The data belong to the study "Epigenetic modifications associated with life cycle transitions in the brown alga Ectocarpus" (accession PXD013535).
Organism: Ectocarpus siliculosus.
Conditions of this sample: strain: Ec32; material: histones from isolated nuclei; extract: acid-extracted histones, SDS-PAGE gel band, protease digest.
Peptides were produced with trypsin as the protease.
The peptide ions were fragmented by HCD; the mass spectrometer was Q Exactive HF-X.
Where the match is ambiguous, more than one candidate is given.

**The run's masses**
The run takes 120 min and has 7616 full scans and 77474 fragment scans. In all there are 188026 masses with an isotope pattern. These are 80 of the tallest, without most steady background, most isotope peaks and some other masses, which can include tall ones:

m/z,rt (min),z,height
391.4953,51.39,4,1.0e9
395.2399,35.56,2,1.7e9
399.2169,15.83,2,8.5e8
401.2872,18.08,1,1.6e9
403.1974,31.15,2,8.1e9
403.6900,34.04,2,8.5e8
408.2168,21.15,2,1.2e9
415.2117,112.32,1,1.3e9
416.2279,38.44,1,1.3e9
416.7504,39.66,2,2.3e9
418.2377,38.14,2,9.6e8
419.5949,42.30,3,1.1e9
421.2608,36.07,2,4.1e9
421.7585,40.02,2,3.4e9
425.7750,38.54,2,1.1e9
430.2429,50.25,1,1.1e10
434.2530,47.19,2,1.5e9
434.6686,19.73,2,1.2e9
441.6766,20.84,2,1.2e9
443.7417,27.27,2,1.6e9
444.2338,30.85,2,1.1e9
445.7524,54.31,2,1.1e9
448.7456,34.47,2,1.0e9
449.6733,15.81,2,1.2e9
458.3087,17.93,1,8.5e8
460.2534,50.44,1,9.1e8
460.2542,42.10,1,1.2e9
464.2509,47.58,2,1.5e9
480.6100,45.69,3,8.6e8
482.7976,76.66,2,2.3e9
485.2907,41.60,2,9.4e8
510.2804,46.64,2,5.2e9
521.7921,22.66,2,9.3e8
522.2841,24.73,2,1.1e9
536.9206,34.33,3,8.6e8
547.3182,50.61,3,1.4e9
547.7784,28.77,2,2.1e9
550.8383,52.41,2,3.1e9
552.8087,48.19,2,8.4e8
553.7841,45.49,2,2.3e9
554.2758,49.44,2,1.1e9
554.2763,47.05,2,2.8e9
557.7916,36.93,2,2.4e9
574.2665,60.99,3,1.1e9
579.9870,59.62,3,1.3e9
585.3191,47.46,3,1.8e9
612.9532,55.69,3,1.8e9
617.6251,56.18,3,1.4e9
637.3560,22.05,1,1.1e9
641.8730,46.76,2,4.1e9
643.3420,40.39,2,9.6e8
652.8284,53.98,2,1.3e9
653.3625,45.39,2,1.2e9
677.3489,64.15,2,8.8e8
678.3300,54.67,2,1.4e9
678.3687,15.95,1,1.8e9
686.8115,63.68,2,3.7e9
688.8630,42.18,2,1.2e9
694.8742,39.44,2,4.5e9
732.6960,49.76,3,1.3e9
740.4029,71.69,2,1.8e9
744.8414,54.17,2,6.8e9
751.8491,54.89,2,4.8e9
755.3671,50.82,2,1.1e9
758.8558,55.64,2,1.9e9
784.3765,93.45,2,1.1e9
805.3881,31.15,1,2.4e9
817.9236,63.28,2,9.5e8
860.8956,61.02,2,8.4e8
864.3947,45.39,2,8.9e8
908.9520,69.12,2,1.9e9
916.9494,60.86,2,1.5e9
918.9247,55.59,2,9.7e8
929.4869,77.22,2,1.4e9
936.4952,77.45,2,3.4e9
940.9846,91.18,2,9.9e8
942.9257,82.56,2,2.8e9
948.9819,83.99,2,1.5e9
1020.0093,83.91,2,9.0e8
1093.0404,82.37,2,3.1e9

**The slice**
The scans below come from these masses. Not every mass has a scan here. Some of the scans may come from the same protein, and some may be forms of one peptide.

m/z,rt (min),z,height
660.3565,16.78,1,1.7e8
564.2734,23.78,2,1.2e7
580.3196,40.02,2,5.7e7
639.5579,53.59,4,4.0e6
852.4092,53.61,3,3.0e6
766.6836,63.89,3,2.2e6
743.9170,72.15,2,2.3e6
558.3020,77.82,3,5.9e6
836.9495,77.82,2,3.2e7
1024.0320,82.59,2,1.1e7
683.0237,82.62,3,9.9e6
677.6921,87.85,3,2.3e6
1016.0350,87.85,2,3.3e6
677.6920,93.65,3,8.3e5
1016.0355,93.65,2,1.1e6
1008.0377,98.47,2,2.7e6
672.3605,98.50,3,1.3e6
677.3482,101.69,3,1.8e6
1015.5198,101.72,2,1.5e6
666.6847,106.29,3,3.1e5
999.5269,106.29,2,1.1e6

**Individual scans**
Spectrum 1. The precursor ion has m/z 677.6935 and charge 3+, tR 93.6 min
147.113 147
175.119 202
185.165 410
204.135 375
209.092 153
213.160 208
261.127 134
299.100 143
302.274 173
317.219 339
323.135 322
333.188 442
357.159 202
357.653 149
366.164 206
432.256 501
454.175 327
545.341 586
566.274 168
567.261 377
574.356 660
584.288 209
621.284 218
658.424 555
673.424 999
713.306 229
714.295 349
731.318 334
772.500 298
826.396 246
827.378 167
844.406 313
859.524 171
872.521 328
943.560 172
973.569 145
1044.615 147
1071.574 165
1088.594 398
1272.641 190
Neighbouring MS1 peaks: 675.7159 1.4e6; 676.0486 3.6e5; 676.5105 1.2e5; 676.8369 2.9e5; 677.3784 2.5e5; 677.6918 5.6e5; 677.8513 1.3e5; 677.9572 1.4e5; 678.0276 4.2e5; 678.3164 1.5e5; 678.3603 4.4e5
Peptide: QPGGMLM(+15.99)LVDNSVVGSIIGK, 99%
Peak identities: y1 at 147.113; y2 at 204.135; b2-NH3 at 209.092; internal LM(+15.99) at 261.127; y3 at 317.219; b4-NH3 at 323.135; b5-NH3 at 454.175; b6-H2O at 566.274; b6-NH3 at 567.261; y6 at 574.356; b6 at 584.288; y7 at 673.424; b7-H2O at 713.306; b7-NH3 at 714.295; b7 at 731.318; y8 at 772.500; b8-H2O at 826.396; b8-NH3 at 827.378; b8 at 844.406; y9 at 859.524; y10 at 973.569; y11-NH3 at 1071.574; y11 at 1088.594
Probably mixed in: LVGDVGTTLETADVLLVGTR [z=3] - y1 at 175.119; b2 at 213.160; y3 at 333.188; y4 at 432.256; y5 at 545.341; y6 at 658.424; y8 at 872.521; y9 at 943.560; b13 at 1272.641

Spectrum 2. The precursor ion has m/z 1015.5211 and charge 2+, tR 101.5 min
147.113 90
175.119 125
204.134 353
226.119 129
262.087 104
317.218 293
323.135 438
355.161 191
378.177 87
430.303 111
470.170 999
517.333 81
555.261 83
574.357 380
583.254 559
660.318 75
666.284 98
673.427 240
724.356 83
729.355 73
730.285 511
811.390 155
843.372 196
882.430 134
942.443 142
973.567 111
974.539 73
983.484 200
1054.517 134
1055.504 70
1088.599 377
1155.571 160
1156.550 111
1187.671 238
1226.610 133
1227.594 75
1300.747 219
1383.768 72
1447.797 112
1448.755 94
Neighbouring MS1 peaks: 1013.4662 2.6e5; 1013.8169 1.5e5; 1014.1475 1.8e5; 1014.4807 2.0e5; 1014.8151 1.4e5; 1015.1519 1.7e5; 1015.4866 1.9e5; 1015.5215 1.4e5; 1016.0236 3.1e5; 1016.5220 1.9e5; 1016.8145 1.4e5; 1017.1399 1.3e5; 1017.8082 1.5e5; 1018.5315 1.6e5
Relative to scan 1, the neutral mass is about 1.03 Da lighter. The peaks in common include scan 1's y1, y2, y3, y6, y7, y10 and y11. Shifted by that mass: that scan's b6 to 583.254, b7 to 730.285, b8 to 843.372.
Peptide: (-17.03)-QPGGM(+15.99)LM(+15.99)LVDNSVVGSIIGK, 99%
Peak identities: y1 at 147.113; y2 at 204.134; internal GGM(+15.99) at 262.087; y3 at 317.218; b4 at 323.135; y4 at 430.303; b5 at 470.170; y5 at 517.333; a6 at 555.261; y6 at 574.357; b6 at 583.254; y7 at 673.427; b7 at 730.285; b8 at 843.372; b9 at 942.443; y10 at 973.567; y11 at 1088.599; y12 at 1187.671; y13 at 1300.747

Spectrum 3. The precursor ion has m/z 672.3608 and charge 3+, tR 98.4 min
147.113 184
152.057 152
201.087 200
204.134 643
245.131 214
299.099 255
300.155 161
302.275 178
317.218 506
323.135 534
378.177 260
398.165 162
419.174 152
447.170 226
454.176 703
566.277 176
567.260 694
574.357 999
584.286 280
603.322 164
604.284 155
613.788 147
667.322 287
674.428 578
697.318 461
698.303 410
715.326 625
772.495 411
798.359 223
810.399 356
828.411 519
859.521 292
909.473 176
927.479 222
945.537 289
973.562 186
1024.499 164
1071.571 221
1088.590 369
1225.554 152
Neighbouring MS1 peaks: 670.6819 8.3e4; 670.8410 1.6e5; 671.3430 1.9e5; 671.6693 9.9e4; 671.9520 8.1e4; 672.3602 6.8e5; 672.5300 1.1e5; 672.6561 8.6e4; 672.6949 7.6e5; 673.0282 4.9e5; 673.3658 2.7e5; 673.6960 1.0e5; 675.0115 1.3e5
Relative to scan 1, this peptide measures about 16.00 Da lighter. Shared peaks include scan 1's y1, y2, y3, y6, y8, y9, y10 and y11. Shifted by that mass: that scan's b7 to 715.326, b8 to 828.411.
Peptide: QPGGMLMLVDNSVVGSIIGK, 99%
Peak identities: y1 at 147.113; y2 at 204.134; internal ML at 245.131; y3 at 317.218; b4-NH3 at 323.135; b5-NH3 at 454.176; b6-H2O at 566.277; b6-NH3 at 567.260; y6 at 574.357; b6 at 584.286; b7-H2O at 697.318; b7-NH3 at 698.303; b7 at 715.326; y8 at 772.495; b8-H2O at 810.399; b8 at 828.411; y9 at 859.521; b9-H2O at 909.473; b9 at 927.479; y10 at 973.562; b10-H2O at 1024.499; y11-NH3 at 1071.571; y11 at 1088.590

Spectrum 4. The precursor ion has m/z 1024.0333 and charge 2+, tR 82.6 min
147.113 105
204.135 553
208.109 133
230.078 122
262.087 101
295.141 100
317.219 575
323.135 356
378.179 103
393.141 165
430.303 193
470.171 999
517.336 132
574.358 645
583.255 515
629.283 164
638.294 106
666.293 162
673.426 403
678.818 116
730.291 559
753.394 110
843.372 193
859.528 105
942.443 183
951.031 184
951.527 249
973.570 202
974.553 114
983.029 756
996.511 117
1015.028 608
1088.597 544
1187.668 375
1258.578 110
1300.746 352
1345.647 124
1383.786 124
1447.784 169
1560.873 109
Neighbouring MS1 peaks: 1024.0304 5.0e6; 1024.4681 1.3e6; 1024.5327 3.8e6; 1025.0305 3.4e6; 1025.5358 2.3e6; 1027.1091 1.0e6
Relative to scan 1, the neutral mass is about 15.99 Da heavier. Recurring here: scan 1's y1, y2, y3, y6, y7, y9, y10 and y11.
Peptide: QPGGM(+15.99)LM(+15.99)LVDNSVVGSIIGK, 99%
Peak identities: y1 at 147.113; y2 at 204.135; b2-H2O at 208.109; internal DN at 230.078; internal GGM(+15.99) at 262.087; y3 at 317.219; b4-NH3 at 323.135; y4 at 430.303; b5-NH3 at 470.171; y5 at 517.336; y6 at 574.358; b6-NH3 at 583.255; y7 at 673.426; b7-NH3 at 730.291; b8-NH3 at 843.372; y9 at 859.528; b9-NH3 at 942.443; y10 at 973.570; prec-H2O(2+) at 1015.028; y11 at 1088.597; y12 at 1187.668; y13 at 1300.746; y14-CH4SO at 1383.786; y14 at 1447.784; y15 at 1560.873

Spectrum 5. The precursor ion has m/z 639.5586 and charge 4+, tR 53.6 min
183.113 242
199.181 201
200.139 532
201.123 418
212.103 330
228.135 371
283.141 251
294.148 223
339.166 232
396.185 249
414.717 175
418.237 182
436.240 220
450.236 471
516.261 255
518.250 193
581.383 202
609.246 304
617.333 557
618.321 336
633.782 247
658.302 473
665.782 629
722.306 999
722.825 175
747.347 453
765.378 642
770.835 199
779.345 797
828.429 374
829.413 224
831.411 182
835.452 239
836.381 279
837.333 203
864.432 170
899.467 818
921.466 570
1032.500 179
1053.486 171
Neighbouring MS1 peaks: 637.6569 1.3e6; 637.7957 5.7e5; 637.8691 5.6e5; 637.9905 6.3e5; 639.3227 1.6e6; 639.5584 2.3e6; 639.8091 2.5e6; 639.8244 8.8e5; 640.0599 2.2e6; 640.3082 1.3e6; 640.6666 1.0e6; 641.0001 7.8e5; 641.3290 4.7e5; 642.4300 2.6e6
Peptide: LKEM(+15.99)VPNAVNILENHDPSDEM(+15.99)K, 90%
Peak identities: internal NI-CO at 200.139; internal PN at 212.103; internal NI at 228.135; internal PNA at 283.141; y2 at 294.148; b7(2+) at 414.717; b8(2+) at 450.236; y10(2+) at 609.246; b5 at 617.333; y11-CH4SO(2+) at 633.782; y6-CH4SO at 658.302; y11(2+) at 665.782; y6 at 722.306; y13-CH4SO(2+) at 747.347; y13-NH3(2+) at 770.835; y13(2+) at 779.345; b7 at 828.429; y7 at 837.333; b8 at 899.467

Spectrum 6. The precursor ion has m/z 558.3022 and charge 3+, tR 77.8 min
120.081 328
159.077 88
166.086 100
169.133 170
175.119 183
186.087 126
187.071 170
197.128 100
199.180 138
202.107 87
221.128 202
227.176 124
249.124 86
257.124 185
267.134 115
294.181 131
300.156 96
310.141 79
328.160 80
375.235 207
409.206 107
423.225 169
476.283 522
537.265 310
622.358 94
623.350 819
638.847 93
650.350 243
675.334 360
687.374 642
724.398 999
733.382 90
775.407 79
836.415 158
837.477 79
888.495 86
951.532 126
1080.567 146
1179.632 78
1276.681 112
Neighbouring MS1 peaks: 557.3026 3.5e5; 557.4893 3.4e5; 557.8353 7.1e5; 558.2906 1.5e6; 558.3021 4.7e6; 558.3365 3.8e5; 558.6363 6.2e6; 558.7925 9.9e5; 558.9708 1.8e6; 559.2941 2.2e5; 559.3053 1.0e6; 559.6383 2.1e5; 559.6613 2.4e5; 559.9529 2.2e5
Peptide: ADLPPVENITFTSIR, 99%
Peak identities: imm(F) at 120.081; a2 at 159.077; internal PV-CO at 169.133; y1 at 175.119; b2 at 187.071; internal PV at 197.128; internal TF-CO at 221.128; internal TF at 249.124; internal PPV at 294.181; b3 at 300.156; y3 at 375.235; internal DLPP at 423.225; y4 at 476.283; internal PPVEN at 537.265; y5 at 623.350; y11(2+) at 638.847; internal PPVENI at 650.350; y12(2+) at 687.374; y6 at 724.398; b8 at 836.415; y7 at 837.477; y8 at 951.532; y9 at 1080.567; y10 at 1179.632; y11 at 1276.681

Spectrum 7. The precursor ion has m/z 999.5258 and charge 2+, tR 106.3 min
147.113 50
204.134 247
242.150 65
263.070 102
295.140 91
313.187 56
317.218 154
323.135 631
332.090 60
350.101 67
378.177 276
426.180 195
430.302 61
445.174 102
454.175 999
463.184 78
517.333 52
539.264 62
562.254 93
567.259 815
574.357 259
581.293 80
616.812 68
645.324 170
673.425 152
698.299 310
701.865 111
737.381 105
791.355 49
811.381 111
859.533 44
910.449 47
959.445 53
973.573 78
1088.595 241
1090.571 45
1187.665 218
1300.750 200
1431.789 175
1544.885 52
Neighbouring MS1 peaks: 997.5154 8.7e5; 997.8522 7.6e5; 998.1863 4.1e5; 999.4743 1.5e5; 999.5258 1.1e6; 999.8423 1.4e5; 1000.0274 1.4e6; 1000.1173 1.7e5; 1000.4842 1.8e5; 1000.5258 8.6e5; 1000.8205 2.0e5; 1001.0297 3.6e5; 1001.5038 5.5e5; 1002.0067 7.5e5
Relative to scan 3, this peptide measures about 17.02 Da lighter. Shared peaks include that scan's y1, y2, y3, y6, y9, y10 and y11. Moved by the same mass: that scan's b6 to 567.259, b7 to 698.299, b8 to 811.381, b9 to 910.449.
Peptide: (-17.03)-QPGGMLMLVDNSVVGSIIGK, 99%
Peak identities: y1 at 147.113; y2 at 204.134; a4 at 295.140; y3 at 317.218; b4 at 323.135; a5 at 426.180; y4 at 430.302; b5 at 454.175; y5 at 517.333; a6 at 539.264; b6 at 567.259; y6 at 574.357; y7 at 673.425; b7 at 698.299; b8 at 811.381; y9 at 859.533; b9 at 910.449; y10 at 973.573; y11 at 1088.595; y12 at 1187.665; y13 at 1300.750; y14 at 1431.789; y15 at 1544.885

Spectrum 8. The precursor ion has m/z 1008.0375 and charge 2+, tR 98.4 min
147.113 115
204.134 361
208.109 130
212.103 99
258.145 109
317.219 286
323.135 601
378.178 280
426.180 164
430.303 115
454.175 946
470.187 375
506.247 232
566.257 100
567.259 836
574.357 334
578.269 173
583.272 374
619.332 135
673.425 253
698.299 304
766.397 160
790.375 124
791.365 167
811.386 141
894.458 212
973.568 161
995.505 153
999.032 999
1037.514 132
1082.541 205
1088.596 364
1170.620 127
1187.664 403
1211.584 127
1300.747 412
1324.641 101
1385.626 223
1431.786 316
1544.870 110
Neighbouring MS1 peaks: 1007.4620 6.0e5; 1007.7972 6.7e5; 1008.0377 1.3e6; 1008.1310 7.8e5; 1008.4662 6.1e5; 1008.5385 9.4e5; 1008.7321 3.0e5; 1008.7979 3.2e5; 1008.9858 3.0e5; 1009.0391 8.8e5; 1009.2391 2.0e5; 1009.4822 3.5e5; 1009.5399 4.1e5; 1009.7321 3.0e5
Same neutral mass as scan 3, in a different charge state and at about the same time. Shared peaks include scan 3's y1, y2, y3, y6, y10 and y11.
Peptide: QPGGMLMLVDNSVVGSIIGK, 99%
Peak identities: y1 at 147.113; y2 at 204.134; b2-H2O at 208.109; internal PGG at 212.103; internal GSI at 258.145; y3 at 317.219; b4-NH3 at 323.135; y4 at 430.303; b5-NH3 at 454.175; b6-NH3 at 567.259; y6 at 574.357; y7 at 673.425; b7-NH3 at 698.299; b8-NH3 at 811.386; y10 at 973.568; prec-H2O(2+) at 999.032; y11 at 1088.596; y12 at 1187.664; y13 at 1300.747; b13-H2O at 1324.641; y14 at 1431.786; y15 at 1544.870

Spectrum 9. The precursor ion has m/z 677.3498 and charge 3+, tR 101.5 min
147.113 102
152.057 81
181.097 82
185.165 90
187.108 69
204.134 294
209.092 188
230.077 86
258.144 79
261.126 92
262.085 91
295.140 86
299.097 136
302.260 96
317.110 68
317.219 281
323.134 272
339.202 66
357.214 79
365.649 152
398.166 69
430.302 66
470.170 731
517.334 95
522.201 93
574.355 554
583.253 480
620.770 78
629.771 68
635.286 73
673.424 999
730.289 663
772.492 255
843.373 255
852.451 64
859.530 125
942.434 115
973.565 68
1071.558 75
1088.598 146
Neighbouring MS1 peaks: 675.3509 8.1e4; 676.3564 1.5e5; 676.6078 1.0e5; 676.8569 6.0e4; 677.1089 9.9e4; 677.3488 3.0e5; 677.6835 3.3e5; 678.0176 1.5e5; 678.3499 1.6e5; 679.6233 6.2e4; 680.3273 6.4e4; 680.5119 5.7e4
Same neutral mass as scan 2, in a different charge state and at about the same time. Recurring here: scan 2's y2, y3, y4, y5, y6, y7, y10 and y11.
Peptide: (-17.03)-QPGGM(+15.99)LM(+15.99)LVDNSVVGSIIGK, 99%
Peak identities: y1 at 147.113; a2 at 181.097; y2-NH3 at 187.108; y2 at 204.134; b2 at 209.092; internal DN at 230.077; internal GSI at 258.144; internal M(+15.99)L at 261.126; internal GGM(+15.99) at 262.085; a4 at 295.140; internal DNS-H2O at 299.097; internal DNS at 317.110; y3 at 317.219; b4 at 323.134; internal VGSI at 357.214; y4 at 430.302; b5 at 470.170; y5 at 517.334; y6 at 574.355; b6 at 583.253; y7 at 673.424; b7 at 730.289; y8 at 772.492; b8 at 843.373; y9 at 859.530; b9 at 942.434; y10 at 973.565; y11-NH3 at 1071.558; y11 at 1088.598

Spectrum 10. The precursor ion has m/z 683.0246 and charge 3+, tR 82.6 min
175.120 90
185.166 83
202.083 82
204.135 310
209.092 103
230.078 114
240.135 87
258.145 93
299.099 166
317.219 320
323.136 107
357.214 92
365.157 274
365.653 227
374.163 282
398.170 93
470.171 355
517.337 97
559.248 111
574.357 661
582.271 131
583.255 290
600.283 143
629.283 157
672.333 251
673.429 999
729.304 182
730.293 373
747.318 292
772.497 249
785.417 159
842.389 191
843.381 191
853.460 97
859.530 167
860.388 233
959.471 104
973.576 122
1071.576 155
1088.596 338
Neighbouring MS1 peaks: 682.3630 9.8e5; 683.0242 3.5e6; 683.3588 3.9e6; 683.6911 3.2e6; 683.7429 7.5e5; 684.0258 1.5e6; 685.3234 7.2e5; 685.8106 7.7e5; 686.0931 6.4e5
The same neutral mass as scan 4, at another charge and at about the same time. Shared peaks include that scan's y2, y3, y5, y6, y7, y9, y10 and y11.
Peptide: QPGGM(+15.99)LM(+15.99)LVDNSVVGSIIGK, 99%
Peak identities: internal NS at 202.083; y2 at 204.135; b2-NH3 at 209.092; internal DN at 230.078; internal GSI-H2O at 240.135; internal GSI at 258.145; y3 at 317.219; b4-NH3 at 323.136; internal VGSI at 357.214; b5-NH3 at 470.171; y5 at 517.337; y6 at 574.357; b6-H2O at 582.271; b6-NH3 at 583.255; b6 at 600.283; y7 at 673.429; b7-H2O at 729.304; b7-NH3 at 730.293; b7 at 747.318; y8 at 772.497; b8-H2O at 842.389; b8-NH3 at 843.381; y9 at 859.530; b9 at 959.471; y10 at 973.576; y11-NH3 at 1071.576; y11 at 1088.596

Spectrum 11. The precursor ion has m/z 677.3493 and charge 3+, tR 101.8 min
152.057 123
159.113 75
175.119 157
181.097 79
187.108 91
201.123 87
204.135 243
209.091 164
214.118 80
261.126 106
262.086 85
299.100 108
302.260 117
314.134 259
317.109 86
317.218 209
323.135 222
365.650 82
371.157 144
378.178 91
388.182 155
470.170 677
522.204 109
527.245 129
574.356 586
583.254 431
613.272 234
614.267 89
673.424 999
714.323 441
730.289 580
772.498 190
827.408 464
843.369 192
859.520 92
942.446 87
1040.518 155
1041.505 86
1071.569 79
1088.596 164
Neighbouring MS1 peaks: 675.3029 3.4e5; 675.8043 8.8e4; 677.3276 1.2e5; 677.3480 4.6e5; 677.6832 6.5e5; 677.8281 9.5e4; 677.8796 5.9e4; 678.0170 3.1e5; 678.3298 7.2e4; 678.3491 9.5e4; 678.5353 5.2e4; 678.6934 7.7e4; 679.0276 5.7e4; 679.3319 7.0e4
Same precursor as scan 9 and at about the same time. Shared peaks include that scan's b9, y2, y3, y6, y7, y8, y9 and y11.
Peptide: (-17.03)-QPGGM(+15.99)LM(+15.99)LVDNSVVGSIIGK, 99%
Peak identities: y3(2+) at 159.113; a2 at 181.097; y2-NH3 at 187.108; internal SI at 201.123; y2 at 204.135; b2 at 209.091; internal M(+15.99)L at 261.126; internal GGM(+15.99) at 262.086; internal DNS-H2O at 299.100; internal DNS at 317.109; y3 at 317.218; b4 at 323.135; b5 at 470.170; y6 at 574.356; b6 at 583.254; y7 at 673.424; b7 at 730.289; y8 at 772.498; b8 at 843.369; y9 at 859.520; b9 at 942.446; y11-NH3 at 1071.569; y11 at 1088.596

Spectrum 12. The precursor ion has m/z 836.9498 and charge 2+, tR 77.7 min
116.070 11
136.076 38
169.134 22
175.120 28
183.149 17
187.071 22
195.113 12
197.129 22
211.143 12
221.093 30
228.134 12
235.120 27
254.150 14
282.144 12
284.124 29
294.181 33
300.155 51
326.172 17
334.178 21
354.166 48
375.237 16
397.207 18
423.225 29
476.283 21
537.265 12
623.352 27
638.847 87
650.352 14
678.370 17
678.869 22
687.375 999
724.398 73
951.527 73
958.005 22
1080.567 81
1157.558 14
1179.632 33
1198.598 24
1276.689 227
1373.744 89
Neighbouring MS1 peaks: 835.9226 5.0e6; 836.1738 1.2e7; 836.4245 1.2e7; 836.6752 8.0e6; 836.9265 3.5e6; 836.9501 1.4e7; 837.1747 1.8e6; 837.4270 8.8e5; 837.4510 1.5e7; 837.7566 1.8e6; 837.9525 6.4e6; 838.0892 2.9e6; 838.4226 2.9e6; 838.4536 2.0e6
The same neutral mass as scan 6, in a different charge state and at about the same time. Shared peaks include that scan's y5, y6, y8, y9, y10, y11, y11(2+) and y12(2+).
Peptide: ADLPPVENITFTSIR, 99%
Peak identities: internal PV-CO at 169.134; y1 at 175.120; internal LP-CO at 183.149; b2 at 187.071; internal PP at 195.113; internal PV at 197.129; internal LP at 211.143; internal NI at 228.134; b3-H2O at 282.144; internal PPV at 294.181; b3 at 300.155; internal DLP at 326.172; y3 at 375.237; b4 at 397.207; internal DLPP at 423.225; y4 at 476.283; internal PPVEN at 537.265; y5 at 623.352; y11(2+) at 638.847; internal PPVENI at 650.352; y12-H2O(2+) at 678.370; y12-H2O(2+) isotope at 678.869; y12(2+) at 687.375; y6 at 724.398; y8 at 951.527; y9 at 1080.567; y10 at 1179.632; y11 at 1276.689; y12 at 1373.744

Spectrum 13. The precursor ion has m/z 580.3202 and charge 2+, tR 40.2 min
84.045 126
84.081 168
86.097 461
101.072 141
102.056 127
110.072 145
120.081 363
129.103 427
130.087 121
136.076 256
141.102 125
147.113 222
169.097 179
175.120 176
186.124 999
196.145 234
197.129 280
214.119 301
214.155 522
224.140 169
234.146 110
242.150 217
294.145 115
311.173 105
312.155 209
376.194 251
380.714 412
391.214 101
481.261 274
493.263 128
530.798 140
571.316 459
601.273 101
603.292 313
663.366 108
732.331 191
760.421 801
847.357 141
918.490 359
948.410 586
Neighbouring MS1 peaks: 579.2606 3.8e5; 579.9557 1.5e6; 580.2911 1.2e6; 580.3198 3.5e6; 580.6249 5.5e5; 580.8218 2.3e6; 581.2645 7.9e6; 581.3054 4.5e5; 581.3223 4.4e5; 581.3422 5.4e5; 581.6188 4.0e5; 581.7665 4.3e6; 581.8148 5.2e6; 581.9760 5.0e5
Peptide: QLSAPGLTSASK, 99%
Peak identities: imm(Q-NH3) at 84.045; imm(K-NH3) at 84.081; imm(L/I) at 86.097; a1 at 101.072; y1-H2O at 129.103; y1-NH3 at 130.087; internal AP-CO at 141.102; y1 at 147.113; internal AP at 169.097; a2 at 214.155; b2-H2O at 224.140; y2 at 234.146; b2 at 242.150; b3-H2O at 311.173; b3-NH3 at 312.155; y8(2+) at 380.714; y5 at 493.263; prec-H2O(2+) at 571.316; y7 at 663.366; y8 at 760.421; y10 at 918.490

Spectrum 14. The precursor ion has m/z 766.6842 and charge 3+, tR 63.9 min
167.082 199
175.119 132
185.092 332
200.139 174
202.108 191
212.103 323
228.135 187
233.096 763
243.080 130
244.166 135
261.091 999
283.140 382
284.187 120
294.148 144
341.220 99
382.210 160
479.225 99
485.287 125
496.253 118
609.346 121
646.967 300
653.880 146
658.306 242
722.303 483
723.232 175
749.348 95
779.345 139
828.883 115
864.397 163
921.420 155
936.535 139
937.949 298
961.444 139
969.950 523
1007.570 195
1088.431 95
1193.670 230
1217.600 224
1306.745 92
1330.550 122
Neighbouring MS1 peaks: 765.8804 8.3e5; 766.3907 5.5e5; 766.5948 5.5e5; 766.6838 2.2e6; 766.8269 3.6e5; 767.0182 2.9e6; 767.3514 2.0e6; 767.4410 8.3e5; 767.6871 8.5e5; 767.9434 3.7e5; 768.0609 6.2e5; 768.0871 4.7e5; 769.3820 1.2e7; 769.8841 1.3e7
Compared with scan 5, the neutral mass is about 257.17 Da lighter. The peaks in common include scan 5's y2, y6 and y13(2+).
Peptide: EMVPNAVNILENHDPSDEM(+15.99)K, 99%
Peak identities: internal PS-H2O at 167.082; internal PS at 185.092; y3(2+) at 212.103; a2 at 233.096; b2-H2O at 243.080; b2 at 261.091; internal PNA at 283.140; y2 at 294.148; internal VPNA at 382.210; internal PNAVN at 496.253; y17(3+) at 646.967; y6-CH4SO at 658.306; y6 at 722.303; y13(2+) at 779.345; y14(2+) at 828.883; y15(2+) at 864.397; y16(2+) at 921.420; y17-CH4SO(2+) at 937.949; y17-NH3(2+) at 961.444; y17(2+) at 969.950; y9 at 1088.431; y11 at 1330.550
Probably mixed in: NLLSVAYKNVIGSR [z=2] - y1 at 175.119; b2 at 228.135; b3 at 341.220; y9 at 1007.570; y11 at 1193.670; y12 at 1306.745

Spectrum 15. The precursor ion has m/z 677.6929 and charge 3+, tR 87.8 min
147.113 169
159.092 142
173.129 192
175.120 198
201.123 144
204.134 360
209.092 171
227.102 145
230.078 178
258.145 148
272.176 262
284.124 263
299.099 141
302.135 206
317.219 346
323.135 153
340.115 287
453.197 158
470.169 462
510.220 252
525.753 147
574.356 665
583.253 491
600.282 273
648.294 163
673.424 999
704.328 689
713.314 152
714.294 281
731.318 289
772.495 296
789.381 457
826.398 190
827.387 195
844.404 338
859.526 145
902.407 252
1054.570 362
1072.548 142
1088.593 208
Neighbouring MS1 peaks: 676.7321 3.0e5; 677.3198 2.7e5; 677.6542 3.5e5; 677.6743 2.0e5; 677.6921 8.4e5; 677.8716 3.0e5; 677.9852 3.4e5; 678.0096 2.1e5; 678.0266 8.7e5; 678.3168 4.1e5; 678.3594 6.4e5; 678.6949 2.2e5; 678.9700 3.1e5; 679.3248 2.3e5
Same precursor as scan 1, but 6 min earlier. A modification may sit on another residue here, which would move the fragments between the two sites. The peaks in common include scan 1's y1, y2, y3, y6, y7, y8, y9 and y11.
Peptide: QPGGM(+15.99)LMLVDNSVVGSIIGK, 98%
Peak identities: y1 at 147.113; internal SI-CO at 173.129; internal SI at 201.123; y2 at 204.134; b2-NH3 at 209.092; internal DN at 230.078; internal GSI at 258.145; y3 at 317.219; b4-NH3 at 323.135; b5-NH3 at 470.169; y6 at 574.356; b6-NH3 at 583.253; b6 at 600.282; y7 at 673.424; b7-H2O at 713.314; b7-NH3 at 714.294; b7 at 731.318; y8 at 772.495; b8-H2O at 826.398; b8-NH3 at 827.387; b8 at 844.404; y9 at 859.526; y11 at 1088.593

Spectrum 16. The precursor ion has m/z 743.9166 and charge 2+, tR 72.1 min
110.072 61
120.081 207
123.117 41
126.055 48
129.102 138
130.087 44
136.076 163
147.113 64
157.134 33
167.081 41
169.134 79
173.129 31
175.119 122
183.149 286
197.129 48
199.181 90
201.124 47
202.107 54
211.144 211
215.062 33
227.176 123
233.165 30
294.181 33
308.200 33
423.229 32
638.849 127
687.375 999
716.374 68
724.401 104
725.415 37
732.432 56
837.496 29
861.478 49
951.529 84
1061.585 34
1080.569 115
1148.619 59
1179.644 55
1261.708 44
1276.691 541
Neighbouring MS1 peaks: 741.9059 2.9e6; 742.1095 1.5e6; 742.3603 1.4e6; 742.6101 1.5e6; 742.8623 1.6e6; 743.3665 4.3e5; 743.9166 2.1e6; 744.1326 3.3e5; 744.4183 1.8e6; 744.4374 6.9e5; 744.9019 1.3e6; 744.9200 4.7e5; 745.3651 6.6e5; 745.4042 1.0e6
Relative to scan 6, this peptide measures about 186.07 Da lighter. Recurring here: scan 6's y1, y6, y8, y9, y10, y11, y11(2+) and y12(2+).
Peptide: LPPVENITFTSIR, 99%
Peak identities: imm(F) at 120.081; internal PV-CO at 169.134; internal SI-CO at 173.129; y1 at 175.119; a2 at 183.149; internal PV at 197.129; internal SI at 201.124; b2 at 211.144; internal PPV at 294.181; b3 at 308.200; y11(2+) at 638.849; y12(2+) at 687.375; y6 at 724.401; y8 at 951.529; y9 at 1080.569; y10 at 1179.644; y11 at 1276.691

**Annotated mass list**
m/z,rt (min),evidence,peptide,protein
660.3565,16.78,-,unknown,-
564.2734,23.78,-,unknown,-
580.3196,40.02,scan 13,QLSAPGLTSASK,K Homology domain-containing protein (D8LLL1)
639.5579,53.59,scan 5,LKEM(+15.99)VPNAVNILENHDPSDEM(+15.99)K,K Homology domain-containing protein (D8LLL1)
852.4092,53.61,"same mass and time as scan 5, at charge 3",LKEM(+15.99)VPNAVNILENHDPSDEM(+15.99)K,K Homology domain-containing protein (D8LLL1)
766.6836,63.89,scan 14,EMVPNAVNILENHDPSDEM(+15.99)K,K Homology domain-containing protein (D8LLL1)
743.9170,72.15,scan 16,LPPVENITFTSIR,K Homology domain-containing protein (D8LLL1)
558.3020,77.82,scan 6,ADLPPVENITFTSIR,K Homology domain-containing protein (D8LLL1)
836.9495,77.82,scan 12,ADLPPVENITFTSIR,K Homology domain-containing protein (D8LLL1)
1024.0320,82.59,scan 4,QPGGM(+15.99)LM(+15.99)LVDNSVVGSIIGK,K Homology domain-containing protein (D8LLL1)
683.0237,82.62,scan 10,QPGGM(+15.99)LM(+15.99)LVDNSVVGSIIGK,K Homology domain-containing protein (D8LLL1)
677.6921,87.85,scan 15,QPGGM(+15.99)LMLVDNSVVGSIIGK,K Homology domain-containing protein (D8LLL1)
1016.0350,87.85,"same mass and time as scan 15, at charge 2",QPGGM(+15.99)LMLVDNSVVGSIIGK,K Homology domain-containing protein (D8LLL1)
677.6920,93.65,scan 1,QPGGMLM(+15.99)LVDNSVVGSIIGK,K Homology domain-containing protein (D8LLL1)
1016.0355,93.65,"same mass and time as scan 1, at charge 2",QPGGMLM(+15.99)LVDNSVVGSIIGK,K Homology domain-containing protein (D8LLL1)
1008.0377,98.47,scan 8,QPGGMLMLVDNSVVGSIIGK,K Homology domain-containing protein (D8LLL1)
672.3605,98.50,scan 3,QPGGMLMLVDNSVVGSIIGK,K Homology domain-containing protein (D8LLL1)
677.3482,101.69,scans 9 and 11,(-17.03)-QPGGM(+15.99)LM(+15.99)LVDNSVVGSIIGK,K Homology domain-containing protein (D8LLL1)
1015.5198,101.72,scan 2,(-17.03)-QPGGM(+15.99)LM(+15.99)LVDNSVVGSIIGK,K Homology domain-containing protein (D8LLL1)
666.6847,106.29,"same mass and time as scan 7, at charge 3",(-17.03)-QPGGMLMLVDNSVVGSIIGK,K Homology domain-containing protein (D8LLL1)
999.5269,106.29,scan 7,(-17.03)-QPGGMLMLVDNSVVGSIIGK,K Homology domain-containing protein (D8LLL1)

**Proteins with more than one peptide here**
- Scans 1, 2, 3, 4, 5, 6, 7, 8, 9, 10, 11, 12, 13, 14, 15 and 16: 6 peptides of K Homology domain-containing protein (Esi_0037_0044, D8LLL1). These scans cover residues 463-484 and 542-588 of its 762 residues.